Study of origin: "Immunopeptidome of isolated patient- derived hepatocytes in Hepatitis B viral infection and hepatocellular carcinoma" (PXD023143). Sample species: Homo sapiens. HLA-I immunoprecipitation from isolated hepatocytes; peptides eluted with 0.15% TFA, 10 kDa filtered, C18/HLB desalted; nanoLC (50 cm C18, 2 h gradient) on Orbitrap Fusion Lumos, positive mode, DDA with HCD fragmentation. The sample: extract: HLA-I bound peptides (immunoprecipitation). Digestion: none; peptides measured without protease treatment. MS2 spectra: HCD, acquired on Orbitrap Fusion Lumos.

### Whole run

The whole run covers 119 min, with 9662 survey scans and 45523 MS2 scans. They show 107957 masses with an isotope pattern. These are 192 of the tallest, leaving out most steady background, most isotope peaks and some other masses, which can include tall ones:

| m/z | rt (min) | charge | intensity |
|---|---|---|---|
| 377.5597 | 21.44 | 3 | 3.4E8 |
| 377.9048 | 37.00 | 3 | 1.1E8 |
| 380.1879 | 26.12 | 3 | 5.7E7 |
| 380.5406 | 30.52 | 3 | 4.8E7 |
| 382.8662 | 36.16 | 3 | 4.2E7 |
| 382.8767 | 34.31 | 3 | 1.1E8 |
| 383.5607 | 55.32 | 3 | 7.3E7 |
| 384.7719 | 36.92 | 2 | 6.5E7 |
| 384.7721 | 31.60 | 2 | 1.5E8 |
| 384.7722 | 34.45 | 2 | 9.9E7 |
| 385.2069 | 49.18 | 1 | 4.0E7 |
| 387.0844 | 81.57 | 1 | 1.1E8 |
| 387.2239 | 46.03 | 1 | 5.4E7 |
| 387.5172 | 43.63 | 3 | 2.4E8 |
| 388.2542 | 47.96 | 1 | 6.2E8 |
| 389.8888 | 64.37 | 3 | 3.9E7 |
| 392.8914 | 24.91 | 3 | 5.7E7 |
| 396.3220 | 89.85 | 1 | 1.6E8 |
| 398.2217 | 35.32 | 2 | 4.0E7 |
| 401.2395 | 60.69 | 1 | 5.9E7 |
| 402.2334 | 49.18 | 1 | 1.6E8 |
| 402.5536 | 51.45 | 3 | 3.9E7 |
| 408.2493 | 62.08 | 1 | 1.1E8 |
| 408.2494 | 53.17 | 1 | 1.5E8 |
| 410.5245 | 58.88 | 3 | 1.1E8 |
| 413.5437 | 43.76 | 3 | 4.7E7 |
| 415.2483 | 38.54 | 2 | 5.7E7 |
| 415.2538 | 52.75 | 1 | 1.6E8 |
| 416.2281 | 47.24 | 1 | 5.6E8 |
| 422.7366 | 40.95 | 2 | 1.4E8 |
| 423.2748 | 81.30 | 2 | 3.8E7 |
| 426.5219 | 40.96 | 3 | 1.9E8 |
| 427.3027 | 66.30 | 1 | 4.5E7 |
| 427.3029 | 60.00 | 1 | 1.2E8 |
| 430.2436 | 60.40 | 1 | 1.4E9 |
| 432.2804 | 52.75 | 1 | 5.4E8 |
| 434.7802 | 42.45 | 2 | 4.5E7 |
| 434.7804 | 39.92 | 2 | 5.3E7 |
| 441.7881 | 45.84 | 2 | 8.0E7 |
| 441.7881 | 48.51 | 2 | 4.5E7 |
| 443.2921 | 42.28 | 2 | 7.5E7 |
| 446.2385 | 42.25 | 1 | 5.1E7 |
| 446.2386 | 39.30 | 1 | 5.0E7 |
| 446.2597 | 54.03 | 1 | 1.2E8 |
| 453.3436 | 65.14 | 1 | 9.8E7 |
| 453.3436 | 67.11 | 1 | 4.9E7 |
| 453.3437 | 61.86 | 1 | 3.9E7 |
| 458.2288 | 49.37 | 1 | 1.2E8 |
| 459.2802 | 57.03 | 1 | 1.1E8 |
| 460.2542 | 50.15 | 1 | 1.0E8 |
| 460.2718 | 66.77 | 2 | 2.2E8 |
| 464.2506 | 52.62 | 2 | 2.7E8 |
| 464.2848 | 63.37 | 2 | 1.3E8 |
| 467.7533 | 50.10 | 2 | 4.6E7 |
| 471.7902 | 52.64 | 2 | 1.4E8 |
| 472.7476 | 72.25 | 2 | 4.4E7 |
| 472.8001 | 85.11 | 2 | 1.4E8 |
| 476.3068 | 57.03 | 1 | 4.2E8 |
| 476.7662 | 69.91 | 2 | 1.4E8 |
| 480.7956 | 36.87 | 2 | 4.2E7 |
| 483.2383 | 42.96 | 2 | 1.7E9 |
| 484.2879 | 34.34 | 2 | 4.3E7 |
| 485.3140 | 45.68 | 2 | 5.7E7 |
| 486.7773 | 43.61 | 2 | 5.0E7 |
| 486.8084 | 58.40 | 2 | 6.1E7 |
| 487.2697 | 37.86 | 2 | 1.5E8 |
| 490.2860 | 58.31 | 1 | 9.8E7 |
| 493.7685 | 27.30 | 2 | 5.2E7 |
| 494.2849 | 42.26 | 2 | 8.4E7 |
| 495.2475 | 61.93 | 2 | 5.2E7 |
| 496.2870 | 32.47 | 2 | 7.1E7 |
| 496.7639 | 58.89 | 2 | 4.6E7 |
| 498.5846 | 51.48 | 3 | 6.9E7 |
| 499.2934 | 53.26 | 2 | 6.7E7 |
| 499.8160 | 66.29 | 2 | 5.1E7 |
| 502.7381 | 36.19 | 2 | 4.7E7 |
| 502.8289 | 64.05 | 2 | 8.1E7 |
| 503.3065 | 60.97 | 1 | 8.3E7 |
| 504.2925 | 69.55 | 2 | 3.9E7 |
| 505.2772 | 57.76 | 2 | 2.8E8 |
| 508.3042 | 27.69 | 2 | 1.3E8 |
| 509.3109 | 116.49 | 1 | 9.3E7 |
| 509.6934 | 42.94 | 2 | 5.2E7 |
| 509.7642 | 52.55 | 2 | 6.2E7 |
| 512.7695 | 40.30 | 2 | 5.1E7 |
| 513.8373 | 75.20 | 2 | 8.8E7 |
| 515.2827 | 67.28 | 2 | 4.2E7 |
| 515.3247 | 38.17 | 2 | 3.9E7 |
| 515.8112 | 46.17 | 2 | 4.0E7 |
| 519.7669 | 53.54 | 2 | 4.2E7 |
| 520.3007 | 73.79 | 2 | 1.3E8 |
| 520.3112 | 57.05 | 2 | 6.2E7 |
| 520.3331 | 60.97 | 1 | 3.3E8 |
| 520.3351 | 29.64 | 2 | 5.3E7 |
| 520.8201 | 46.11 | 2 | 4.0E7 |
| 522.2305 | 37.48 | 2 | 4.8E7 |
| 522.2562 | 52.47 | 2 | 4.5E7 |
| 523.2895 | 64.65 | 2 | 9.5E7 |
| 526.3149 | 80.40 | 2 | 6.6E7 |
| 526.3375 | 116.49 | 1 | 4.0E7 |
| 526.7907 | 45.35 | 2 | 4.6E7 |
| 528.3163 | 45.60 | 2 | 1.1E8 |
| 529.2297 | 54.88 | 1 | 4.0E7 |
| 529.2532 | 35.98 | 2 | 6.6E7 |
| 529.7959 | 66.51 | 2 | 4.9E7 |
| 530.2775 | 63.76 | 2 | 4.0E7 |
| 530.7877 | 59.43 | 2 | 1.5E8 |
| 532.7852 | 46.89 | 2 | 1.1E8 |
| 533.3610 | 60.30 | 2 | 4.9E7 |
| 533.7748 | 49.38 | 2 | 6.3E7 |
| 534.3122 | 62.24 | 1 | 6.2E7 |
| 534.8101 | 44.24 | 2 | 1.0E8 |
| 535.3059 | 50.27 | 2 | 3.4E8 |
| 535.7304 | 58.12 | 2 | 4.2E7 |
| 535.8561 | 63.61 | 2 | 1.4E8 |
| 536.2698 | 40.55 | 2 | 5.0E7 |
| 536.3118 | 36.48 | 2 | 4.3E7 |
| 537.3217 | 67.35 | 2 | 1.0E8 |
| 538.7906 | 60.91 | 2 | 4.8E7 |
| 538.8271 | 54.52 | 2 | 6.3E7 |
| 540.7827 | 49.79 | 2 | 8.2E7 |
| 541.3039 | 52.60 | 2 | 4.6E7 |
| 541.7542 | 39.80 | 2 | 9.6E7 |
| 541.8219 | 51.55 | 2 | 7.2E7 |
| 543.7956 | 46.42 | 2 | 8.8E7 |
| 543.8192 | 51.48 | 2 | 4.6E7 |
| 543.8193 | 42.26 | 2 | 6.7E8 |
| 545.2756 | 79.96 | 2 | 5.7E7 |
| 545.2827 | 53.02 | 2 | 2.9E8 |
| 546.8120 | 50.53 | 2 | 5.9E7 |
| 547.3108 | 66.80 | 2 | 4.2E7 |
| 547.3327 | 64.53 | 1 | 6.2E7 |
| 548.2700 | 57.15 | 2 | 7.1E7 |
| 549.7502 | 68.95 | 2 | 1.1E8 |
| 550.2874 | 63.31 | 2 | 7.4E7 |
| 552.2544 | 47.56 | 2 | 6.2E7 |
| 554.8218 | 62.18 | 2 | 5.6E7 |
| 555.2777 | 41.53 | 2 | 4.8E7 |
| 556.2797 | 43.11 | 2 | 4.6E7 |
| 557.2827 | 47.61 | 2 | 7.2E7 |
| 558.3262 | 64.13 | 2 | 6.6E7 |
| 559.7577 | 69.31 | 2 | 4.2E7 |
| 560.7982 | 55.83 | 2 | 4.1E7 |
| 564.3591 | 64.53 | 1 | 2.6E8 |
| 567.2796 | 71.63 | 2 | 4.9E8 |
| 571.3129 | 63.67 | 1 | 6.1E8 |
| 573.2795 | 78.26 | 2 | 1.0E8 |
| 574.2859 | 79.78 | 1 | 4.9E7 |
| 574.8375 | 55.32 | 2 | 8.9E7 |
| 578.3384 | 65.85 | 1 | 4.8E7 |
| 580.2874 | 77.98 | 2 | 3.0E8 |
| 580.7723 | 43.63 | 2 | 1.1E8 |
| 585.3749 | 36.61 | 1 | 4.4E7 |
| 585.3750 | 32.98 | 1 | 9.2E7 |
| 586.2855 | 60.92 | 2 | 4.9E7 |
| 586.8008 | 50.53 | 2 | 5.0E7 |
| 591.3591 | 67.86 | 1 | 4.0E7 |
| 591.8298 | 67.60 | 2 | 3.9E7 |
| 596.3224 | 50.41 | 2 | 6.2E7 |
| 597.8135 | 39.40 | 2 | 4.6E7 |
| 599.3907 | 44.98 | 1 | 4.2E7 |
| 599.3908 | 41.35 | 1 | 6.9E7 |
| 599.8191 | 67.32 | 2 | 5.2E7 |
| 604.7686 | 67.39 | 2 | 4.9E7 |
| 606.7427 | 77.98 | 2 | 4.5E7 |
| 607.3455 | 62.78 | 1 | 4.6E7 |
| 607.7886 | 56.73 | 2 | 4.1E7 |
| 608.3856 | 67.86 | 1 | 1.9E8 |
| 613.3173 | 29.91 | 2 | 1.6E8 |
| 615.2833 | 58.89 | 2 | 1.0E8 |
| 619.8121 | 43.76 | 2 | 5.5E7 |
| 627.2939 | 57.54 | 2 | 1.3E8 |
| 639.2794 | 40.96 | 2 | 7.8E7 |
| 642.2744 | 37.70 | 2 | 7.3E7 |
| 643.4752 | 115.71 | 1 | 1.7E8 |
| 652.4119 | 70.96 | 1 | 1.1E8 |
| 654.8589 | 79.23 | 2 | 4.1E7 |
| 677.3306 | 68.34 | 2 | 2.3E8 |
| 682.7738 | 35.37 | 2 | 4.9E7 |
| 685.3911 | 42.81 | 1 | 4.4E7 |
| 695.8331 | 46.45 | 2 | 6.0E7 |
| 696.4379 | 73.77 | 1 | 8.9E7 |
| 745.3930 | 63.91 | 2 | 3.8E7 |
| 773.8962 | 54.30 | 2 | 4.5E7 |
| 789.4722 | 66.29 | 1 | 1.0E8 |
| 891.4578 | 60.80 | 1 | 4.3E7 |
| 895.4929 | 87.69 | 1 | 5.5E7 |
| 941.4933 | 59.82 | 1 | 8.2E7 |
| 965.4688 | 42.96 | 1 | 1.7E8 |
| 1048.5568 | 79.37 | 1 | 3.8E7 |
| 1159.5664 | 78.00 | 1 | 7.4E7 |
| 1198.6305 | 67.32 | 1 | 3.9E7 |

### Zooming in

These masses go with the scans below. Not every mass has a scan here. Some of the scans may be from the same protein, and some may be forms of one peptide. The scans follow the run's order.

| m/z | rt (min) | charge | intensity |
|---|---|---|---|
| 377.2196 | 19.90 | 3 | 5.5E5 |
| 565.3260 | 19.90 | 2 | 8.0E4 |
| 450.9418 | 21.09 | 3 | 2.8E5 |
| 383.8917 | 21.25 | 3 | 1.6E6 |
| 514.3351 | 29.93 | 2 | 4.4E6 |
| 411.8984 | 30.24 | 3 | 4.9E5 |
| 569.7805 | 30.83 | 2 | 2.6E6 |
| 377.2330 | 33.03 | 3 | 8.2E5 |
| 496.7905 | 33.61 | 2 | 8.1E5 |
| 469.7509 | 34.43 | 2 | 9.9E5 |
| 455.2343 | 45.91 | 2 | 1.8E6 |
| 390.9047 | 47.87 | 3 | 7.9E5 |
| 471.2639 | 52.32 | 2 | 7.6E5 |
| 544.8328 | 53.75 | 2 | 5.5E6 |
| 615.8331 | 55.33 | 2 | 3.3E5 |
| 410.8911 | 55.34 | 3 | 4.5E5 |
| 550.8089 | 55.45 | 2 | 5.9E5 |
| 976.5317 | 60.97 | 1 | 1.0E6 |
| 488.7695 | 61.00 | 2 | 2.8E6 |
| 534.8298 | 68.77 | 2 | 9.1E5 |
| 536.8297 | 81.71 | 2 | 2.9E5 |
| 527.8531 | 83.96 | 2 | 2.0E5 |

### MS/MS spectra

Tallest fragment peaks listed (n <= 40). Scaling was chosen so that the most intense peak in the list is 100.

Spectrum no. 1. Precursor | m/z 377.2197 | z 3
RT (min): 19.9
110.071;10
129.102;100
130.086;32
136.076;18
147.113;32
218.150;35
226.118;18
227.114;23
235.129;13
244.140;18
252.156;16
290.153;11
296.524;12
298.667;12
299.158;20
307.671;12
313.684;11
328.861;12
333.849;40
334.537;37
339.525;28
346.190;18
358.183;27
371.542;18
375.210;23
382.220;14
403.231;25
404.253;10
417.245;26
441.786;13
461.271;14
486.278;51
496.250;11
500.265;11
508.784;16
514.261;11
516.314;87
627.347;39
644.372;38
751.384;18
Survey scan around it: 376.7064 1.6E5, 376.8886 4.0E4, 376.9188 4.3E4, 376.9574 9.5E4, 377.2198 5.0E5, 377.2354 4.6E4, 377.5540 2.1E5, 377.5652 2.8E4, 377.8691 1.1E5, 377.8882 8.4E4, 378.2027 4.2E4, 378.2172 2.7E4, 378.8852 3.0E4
Explained peaks: 417.245 -> y3, 516.314 -> y4, 644.372 -> y5, 244.140 -> b2, 358.183 -> b3, 486.278 -> b4, 307.671 -> b5++, 627.347 -> y5-NH3, 313.684 -> y5-H2O++, 227.114 -> b2-NH3, 235.129 -> b4-NH3++, 298.667 -> b5-H2O++, 299.158 -> b5-NH3++, 371.542 -> parent-NH3+++
Best match: SRNKQVREL
Match confidence: 99%

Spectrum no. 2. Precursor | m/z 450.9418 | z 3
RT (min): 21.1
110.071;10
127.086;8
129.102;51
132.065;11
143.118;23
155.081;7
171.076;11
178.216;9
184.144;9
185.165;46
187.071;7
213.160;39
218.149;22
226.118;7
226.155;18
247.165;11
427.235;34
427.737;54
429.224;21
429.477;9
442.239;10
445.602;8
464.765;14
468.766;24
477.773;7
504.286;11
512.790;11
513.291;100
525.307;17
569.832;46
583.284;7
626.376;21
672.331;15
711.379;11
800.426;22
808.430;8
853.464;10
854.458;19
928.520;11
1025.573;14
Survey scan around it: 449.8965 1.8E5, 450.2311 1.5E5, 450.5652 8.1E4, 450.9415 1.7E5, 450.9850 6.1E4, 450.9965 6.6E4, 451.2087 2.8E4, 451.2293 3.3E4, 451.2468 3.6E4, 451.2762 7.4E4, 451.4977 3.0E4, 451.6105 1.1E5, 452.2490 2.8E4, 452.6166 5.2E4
Explained peaks: 218.149 -> y2, 442.239 -> y4, 672.331 -> y6, 800.426 -> y7, 928.520 -> y8, 464.765 -> y8++, 1025.573 -> y9, 513.291 -> y9++, 569.832 -> y10++, 626.376 -> y11++, 213.160 -> b2, 504.286 -> y9-H2O++, 185.165 -> a2, 226.155 -> internal PK, 110.071 -> imm(H)
Best match: VLLPKKTESHKA
Match confidence: 99%

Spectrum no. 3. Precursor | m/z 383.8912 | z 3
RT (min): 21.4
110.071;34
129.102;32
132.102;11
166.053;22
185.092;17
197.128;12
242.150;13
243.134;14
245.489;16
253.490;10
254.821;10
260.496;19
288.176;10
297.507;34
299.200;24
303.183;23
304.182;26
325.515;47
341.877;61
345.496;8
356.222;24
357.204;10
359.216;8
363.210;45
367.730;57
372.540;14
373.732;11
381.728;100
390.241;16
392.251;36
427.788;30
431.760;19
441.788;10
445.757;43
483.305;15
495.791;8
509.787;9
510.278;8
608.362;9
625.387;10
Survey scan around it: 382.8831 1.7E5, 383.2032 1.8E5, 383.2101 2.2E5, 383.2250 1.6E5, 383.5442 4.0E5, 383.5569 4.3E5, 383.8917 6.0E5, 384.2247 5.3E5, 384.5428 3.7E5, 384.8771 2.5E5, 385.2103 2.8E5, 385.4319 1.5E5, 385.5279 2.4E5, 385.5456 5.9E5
Explained peaks: 132.102 -> y1, 625.387 -> b5, 381.728 -> b6++, 445.757 -> b7++, 509.787 -> b8++, 242.150 -> y2-H2O, 243.134 -> y2-NH3, 608.362 -> b5-NH3, 110.071 -> imm(H)
Best match: RRAQIHQQI
Match confidence: 99%

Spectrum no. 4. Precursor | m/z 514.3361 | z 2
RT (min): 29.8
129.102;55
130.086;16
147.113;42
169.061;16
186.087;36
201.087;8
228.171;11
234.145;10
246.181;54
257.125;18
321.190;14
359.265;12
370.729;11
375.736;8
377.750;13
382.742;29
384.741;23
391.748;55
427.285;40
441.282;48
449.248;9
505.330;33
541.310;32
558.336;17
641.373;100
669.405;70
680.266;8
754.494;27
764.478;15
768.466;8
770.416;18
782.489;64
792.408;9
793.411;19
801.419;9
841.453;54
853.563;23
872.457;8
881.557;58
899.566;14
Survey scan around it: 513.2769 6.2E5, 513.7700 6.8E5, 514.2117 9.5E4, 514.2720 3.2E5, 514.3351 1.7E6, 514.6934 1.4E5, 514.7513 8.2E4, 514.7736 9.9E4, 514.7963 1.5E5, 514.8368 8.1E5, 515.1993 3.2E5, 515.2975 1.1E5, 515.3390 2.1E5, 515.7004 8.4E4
Explained peaks: 147.113 -> y1, 246.181 -> y2, 359.265 -> y3, 541.310 -> b5, 669.405 -> b6, 782.489 -> b7, 391.748 -> b7++, 881.557 -> b8, 441.282 -> b8++, 129.102 -> y1-H2O, 130.086 -> y1-NH3, 228.171 -> y2-H2O, 764.478 -> b7-H2O, 382.742 -> b7-H2O++, 754.494 -> a7, 853.563 -> a8, 505.330 -> parent-H2O++
Best match: SRSPLKIVK
Match confidence: 55%
Competing matches: DRGVLKIVK, probability 45%

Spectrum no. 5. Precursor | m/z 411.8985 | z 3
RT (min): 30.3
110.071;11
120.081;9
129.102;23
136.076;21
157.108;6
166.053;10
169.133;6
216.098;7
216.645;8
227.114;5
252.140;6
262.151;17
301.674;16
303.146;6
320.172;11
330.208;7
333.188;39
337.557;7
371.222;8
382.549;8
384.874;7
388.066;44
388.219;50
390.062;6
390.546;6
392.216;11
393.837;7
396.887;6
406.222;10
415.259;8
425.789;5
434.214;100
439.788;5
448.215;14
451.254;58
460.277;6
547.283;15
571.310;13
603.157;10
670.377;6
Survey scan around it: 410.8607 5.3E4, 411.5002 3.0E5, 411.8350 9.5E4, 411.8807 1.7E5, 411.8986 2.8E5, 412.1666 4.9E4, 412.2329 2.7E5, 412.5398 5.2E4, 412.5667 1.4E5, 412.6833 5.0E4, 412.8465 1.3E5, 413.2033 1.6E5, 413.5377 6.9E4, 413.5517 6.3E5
Explained peaks: 333.188 -> y3, 448.215 -> y4, 547.283 -> y5, 157.108 -> b2++, 460.277 -> b3, 451.254 -> b7++, 216.098 -> y4-NH3++, 571.310 -> b4-NH3, 670.377 -> b5-NH3, 406.222 -> parent-NH3+++, 120.081 -> imm(F)
Best match: RRFQVVDSRA
Match confidence: 99%

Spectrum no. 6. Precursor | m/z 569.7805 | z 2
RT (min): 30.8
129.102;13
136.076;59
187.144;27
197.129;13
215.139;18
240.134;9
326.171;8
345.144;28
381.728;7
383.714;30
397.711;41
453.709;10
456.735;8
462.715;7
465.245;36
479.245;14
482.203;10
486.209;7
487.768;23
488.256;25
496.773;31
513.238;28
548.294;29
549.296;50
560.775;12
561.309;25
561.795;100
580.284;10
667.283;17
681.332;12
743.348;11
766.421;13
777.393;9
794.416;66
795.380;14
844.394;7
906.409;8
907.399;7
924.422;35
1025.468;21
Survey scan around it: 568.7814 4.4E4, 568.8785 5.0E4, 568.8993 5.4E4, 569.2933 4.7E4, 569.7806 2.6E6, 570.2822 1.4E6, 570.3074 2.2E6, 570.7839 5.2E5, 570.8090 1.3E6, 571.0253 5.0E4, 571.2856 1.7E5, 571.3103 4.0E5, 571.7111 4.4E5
Explained peaks: 345.144 -> y2, 482.203 -> y3, 667.283 -> y5, 795.380 -> y6, 924.422 -> y7, 462.715 -> y7++, 1025.468 -> y8, 513.238 -> y8++, 215.139 -> b2, 794.416 -> b7, 397.711 -> b7++, 479.245 -> b8++, 906.409 -> y7-H2O, 907.399 -> y7-NH3, 453.709 -> y7-H2O++, 197.129 -> b2-H2O, 326.171 -> b3-H2O, 777.393 -> b7-NH3, 187.144 -> a2, 766.421 -> a7, 560.775 -> parent-H2O++, 486.209 -> internal ANHY, 136.076 -> imm(Y)
Best match: LTEKANHYY
Match confidence: 99%

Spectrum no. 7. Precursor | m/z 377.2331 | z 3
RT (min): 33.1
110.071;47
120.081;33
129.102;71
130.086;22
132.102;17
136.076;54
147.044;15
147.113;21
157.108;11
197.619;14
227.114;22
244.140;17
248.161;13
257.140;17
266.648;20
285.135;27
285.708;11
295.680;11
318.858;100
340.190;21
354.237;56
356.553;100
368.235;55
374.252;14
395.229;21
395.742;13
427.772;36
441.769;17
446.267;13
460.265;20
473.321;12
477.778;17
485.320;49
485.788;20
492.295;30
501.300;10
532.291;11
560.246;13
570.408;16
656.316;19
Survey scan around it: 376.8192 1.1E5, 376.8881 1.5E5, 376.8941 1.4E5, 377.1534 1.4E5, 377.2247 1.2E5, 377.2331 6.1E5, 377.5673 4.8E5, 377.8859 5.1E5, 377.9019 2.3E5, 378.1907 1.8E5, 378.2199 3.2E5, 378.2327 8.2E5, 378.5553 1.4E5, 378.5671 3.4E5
Explained peaks: 147.113 -> y1, 248.161 -> y2, 395.229 -> y3, 532.291 -> y4, 266.648 -> y4++, 244.140 -> b2, 485.320 -> b4, 368.235 -> b6++, 441.769 -> b7++, 492.295 -> b8++, 129.102 -> y1-H2O, 130.086 -> y1-NH3, 227.114 -> b2-NH3, 110.071 -> imm(H), 120.081 -> imm(F)
Best match: SRLKIHFTK
Match confidence: 99%

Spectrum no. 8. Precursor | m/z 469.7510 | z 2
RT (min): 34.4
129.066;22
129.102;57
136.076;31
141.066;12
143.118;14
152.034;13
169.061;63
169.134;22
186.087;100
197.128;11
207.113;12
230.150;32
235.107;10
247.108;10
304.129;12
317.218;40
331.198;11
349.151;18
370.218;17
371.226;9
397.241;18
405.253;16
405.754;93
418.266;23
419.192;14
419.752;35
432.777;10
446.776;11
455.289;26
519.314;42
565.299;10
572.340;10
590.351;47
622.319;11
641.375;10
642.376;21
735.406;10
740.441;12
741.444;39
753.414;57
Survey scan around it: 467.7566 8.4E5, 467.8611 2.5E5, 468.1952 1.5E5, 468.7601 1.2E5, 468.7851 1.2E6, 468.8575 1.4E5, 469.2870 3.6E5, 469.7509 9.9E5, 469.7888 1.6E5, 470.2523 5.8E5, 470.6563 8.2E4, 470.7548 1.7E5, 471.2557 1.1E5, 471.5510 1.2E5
Explained peaks: 317.218 -> y3, 418.266 -> y4, 519.314 -> y5, 590.351 -> y6, 753.414 -> y7, 186.087 -> b2, 349.151 -> b3, 572.340 -> y6-H2O, 735.406 -> y7-H2O, 169.061 -> b2-NH3, 207.113 -> internal YA-CO, 230.150 -> internal TK, 235.107 -> internal YA, 331.198 -> internal TTK, 136.076 -> imm(Y)
Best match: GQYATTKGI
Match confidence: 99%

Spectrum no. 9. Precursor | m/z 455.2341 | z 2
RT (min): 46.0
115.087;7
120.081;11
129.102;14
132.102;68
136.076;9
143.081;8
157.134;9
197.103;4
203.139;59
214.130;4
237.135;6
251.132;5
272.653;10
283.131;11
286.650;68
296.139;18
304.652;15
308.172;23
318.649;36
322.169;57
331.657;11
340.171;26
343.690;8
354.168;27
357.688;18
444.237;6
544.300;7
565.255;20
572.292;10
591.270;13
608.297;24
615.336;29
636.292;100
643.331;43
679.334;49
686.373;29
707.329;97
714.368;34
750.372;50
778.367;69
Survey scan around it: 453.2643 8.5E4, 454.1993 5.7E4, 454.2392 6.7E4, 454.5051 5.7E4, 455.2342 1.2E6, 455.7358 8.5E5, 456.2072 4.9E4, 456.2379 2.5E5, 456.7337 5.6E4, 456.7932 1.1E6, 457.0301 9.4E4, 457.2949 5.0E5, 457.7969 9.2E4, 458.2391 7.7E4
Explained peaks: 132.102 -> y1, 203.139 -> y2, 214.130 -> b2, 565.255 -> b5, 283.131 -> b5++, 636.292 -> b6, 318.649 -> b6++, 707.329 -> b7, 354.168 -> b7++, 778.367 -> b8, 197.103 -> b2-NH3, 572.292 -> b6-CH4SO, 643.331 -> b7-CH4SO, 714.368 -> b8-CH4SO, 608.297 -> a6, 679.334 -> a7, 750.372 -> a8, 115.087 -> internal AA-CO, 143.081 -> internal AA, 120.081 -> imm(F)
Best match: GRFGM[+15.9949]AAAL
Match confidence: 99%

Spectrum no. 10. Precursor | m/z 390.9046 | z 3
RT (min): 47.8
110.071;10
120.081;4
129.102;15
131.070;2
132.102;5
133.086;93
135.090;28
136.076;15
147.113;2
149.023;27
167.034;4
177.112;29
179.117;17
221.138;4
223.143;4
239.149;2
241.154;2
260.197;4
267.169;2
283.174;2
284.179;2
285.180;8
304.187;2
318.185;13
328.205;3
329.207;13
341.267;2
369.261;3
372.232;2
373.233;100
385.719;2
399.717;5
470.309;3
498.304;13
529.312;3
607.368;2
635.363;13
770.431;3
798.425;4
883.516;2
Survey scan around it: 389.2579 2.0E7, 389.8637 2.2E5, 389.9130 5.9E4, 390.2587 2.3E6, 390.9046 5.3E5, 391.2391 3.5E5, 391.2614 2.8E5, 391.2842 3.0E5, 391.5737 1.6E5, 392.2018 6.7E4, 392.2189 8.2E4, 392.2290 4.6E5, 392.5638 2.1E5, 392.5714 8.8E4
Explained peaks: 132.102 -> y1, 260.197 -> y2, 369.261 -> b3, 498.304 -> b4, 635.363 -> b5, 318.185 -> b5++, 798.425 -> b6, 399.717 -> b6++, 239.149 -> b2-NH3, 120.081 -> b2-NH3++, 341.267 -> a3, 470.309 -> a4, 607.368 -> a5, 770.431 -> a6, 110.071 -> imm(H), 136.076 -> imm(Y)
Best match: RVIEHYLKI
Match confidence: 99%

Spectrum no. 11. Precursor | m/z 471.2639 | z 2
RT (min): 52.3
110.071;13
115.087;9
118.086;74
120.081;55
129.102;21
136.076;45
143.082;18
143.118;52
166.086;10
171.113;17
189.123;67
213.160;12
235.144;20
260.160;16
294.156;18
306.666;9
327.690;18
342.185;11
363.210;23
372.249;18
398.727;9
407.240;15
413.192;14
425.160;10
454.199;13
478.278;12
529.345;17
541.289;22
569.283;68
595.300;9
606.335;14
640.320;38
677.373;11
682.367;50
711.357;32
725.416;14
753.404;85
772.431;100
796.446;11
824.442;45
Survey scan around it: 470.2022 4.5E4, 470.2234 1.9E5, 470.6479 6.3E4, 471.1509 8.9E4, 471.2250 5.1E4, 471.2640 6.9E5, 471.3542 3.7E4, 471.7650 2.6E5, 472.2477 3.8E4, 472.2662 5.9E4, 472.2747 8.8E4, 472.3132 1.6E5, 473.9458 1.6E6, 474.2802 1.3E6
Explained peaks: 118.086 -> y1, 189.123 -> y2, 260.160 -> y3, 413.192 -> b3, 569.283 -> b5, 682.367 -> b6, 753.404 -> b7, 824.442 -> b8, 171.113 -> y2-H2O, 541.289 -> a5, 796.446 -> a8, 115.087 -> internal AA-CO, 143.082 -> internal AA, 213.160 -> internal VI, 294.156 -> internal HGV, 407.240 -> internal HGVI, 110.071 -> imm(H), 120.081 -> imm(F)
Best match: FQHGVIAAV
Match confidence: 99%

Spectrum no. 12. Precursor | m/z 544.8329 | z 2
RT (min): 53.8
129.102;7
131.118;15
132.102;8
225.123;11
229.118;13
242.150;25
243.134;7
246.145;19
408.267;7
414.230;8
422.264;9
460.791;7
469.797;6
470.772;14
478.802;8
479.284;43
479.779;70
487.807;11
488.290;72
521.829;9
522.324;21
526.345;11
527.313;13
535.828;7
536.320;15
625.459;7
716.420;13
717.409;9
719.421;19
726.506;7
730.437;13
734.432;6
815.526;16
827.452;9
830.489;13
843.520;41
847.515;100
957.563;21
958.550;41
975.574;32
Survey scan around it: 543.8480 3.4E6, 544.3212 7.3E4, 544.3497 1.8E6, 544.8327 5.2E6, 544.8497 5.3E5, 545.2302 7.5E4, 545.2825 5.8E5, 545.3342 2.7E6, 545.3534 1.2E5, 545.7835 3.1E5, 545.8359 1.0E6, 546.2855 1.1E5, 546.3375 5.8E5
Explained peaks: 132.102 -> y1, 246.145 -> y2, 719.421 -> y6, 847.515 -> y7, 975.574 -> y8, 488.290 -> y8++, 242.150 -> b2, 526.345 -> b4, 730.437 -> b6, 843.520 -> b7, 422.264 -> b7++, 957.563 -> b8, 479.284 -> b8++, 229.118 -> y2-NH3, 830.489 -> y7-NH3, 958.550 -> y8-NH3, 479.779 -> y8-NH3++, 225.123 -> b2-NH3, 470.772 -> b8-NH3++, 815.526 -> a7, 535.828 -> parent-H2O++, 536.320 -> parent-NH3++
Best match: IQKRFGLNI
Match confidence: 99%

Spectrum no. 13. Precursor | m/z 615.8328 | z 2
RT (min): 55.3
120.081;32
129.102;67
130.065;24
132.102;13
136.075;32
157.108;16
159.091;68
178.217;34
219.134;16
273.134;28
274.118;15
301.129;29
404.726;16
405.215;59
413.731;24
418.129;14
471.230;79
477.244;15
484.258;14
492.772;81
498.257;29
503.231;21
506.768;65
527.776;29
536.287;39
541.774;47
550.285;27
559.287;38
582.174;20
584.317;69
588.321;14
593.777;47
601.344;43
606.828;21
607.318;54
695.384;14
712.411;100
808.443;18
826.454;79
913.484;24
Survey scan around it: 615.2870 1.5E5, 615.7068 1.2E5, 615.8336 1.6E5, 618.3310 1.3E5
Explained peaks: 132.102 -> y1, 219.134 -> y2, 405.215 -> y3, 471.230 -> b4, 584.317 -> b5, 712.411 -> b6, 826.454 -> b7, 413.731 -> b7++, 506.768 -> b8++, 550.285 -> b9++, 695.384 -> b6-NH3, 808.443 -> b7-H2O, 404.726 -> b7-H2O++, 498.257 -> b8-NH3++, 541.774 -> b9-NH3++, 606.828 -> parent-H2O++, 607.318 -> parent-NH3++, 273.134 -> internal NW-CO, 274.118 -> internal WS, 301.129 -> internal NW, 159.091 -> imm(W)
Best match: RQADLKNWSL
Match confidence: 99%

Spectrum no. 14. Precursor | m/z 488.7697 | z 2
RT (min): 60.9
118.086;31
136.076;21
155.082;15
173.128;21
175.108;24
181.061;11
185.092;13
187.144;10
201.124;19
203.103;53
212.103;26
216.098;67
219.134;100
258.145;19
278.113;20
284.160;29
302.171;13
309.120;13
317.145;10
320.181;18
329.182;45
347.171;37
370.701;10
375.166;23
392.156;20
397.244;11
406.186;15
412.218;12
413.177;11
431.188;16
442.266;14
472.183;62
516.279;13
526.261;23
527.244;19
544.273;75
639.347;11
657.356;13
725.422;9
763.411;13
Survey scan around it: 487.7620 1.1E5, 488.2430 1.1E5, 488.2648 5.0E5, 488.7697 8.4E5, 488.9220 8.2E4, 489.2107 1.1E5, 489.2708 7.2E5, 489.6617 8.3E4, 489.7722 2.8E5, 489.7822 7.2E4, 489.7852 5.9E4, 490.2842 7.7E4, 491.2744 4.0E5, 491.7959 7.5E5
Explained peaks: 118.086 -> y1, 219.134 -> y2, 320.181 -> y3, 216.098 -> b2, 317.145 -> b3, 431.188 -> b4, 544.273 -> b5, 657.356 -> b6, 201.124 -> y2-H2O, 302.171 -> y3-H2O, 413.177 -> b4-H2O, 526.261 -> b5-H2O, 527.244 -> b5-NH3, 639.347 -> b6-H2O, 516.279 -> a5, 175.108 -> internal TT-CO, 185.092 -> internal TT-H2O, 203.103 -> internal TT, 329.182 -> internal TNL, 442.266 -> internal TNLI
Best match: SQTNLITTV
Match confidence: 99%

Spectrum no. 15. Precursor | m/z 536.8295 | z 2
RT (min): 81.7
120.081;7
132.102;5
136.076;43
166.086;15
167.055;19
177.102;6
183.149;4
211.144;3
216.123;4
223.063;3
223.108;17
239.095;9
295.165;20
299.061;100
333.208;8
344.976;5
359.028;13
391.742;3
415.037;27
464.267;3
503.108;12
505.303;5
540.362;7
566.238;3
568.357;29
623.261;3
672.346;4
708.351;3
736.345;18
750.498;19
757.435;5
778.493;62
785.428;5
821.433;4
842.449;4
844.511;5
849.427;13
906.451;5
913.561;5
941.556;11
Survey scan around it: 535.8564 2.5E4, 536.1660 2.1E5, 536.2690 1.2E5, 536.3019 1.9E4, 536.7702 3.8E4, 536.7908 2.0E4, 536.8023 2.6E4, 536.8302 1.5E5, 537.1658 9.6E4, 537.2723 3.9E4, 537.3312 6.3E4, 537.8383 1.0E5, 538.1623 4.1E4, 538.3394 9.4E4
Explained peaks: 132.102 -> y1, 295.165 -> y2, 505.303 -> y4, 568.357 -> b5, 333.208 -> b6++, 778.493 -> b7, 941.556 -> b8, 540.362 -> a5, 750.498 -> a7, 913.561 -> a8, 136.076 -> imm(Y)
Best match: RQLGLPLYL
Match confidence: 99%

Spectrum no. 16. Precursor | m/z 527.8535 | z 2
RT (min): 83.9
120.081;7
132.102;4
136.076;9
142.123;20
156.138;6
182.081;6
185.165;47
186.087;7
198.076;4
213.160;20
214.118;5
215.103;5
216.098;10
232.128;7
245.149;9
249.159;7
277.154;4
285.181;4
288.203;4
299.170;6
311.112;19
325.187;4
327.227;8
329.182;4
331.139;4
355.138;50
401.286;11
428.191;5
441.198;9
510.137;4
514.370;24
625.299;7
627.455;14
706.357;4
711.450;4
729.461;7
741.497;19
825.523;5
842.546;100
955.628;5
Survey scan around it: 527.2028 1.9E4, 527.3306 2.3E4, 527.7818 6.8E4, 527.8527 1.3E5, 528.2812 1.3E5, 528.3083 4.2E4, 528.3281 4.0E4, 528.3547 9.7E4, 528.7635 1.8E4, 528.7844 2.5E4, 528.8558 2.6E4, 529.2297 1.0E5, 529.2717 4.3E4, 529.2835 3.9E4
Explained peaks: 132.102 -> y1, 288.203 -> y2, 401.286 -> y3, 514.370 -> y4, 627.455 -> y5, 741.497 -> y6, 842.546 -> y7, 955.628 -> y8, 213.160 -> b2, 825.523 -> y7-NH3, 185.165 -> a2, 216.098 -> internal TN, 329.182 -> internal ITN
Best match: VITNILLRI
Match confidence: 99%

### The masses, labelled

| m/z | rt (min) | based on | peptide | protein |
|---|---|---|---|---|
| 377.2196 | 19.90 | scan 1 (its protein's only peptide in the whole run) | SRNKQVREL | ASCC3 (rests on one peptide) |
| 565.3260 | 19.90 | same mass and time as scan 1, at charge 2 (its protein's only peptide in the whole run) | SRNKQVREL | ASCC3 (rests on one peptide) |
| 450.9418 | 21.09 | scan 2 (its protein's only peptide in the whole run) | VLLPKKTESHKA | H2AC20 (rests on one peptide) |
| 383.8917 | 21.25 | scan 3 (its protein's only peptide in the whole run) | RRAQIHQQI | RHPN1 (rests on one peptide) |
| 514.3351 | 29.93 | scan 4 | SRSPLKIVK (uncertain) | EPB41L3, if the peptide is right |
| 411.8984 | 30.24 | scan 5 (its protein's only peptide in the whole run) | RRFQVVDSRA | MPST (rests on one peptide) |
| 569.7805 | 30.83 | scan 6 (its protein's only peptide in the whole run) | LTEKANHYY | INTS11 (rests on one peptide) |
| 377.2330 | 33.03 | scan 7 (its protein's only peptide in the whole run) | SRLKIHFTK | PEX13 (rests on one peptide) |
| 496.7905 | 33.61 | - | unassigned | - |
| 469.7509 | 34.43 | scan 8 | GQYATTKGI | EPB41L3 |
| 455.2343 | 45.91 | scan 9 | GRFGM[+15.9949]AAAL | ACADVL |
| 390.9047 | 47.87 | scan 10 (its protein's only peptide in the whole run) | RVIEHYLKI | FRMD4B (rests on one peptide) |
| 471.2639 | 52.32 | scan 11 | FQHGVIAAV | PSMB8 |
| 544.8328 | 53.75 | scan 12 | IQKRFGLNI | NDUFS5 |
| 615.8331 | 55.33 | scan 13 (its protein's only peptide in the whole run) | RQADLKNWSL | FOXJ3 (rests on one peptide) |
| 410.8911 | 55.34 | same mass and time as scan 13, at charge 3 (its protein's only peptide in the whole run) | RQADLKNWSL | FOXJ3 (rests on one peptide) |
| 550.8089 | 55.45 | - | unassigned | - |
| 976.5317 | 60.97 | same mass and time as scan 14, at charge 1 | SQTNLITTV | EPB41L3 |
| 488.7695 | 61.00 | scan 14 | SQTNLITTV | EPB41L3 |
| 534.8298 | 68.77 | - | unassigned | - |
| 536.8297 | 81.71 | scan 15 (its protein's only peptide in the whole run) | RQLGLPLYL | CTC1 (rests on one peptide) |
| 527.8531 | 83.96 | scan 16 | VITNILLRI | AFAP1 |

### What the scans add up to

- Scans 8 and 14: 2 peptides of Band 4.1-like protein 3 (EPB41L3, Q9Y2J2). These scans cover residues 451-468 of its 1087 residues. Scan 4 may belong here too.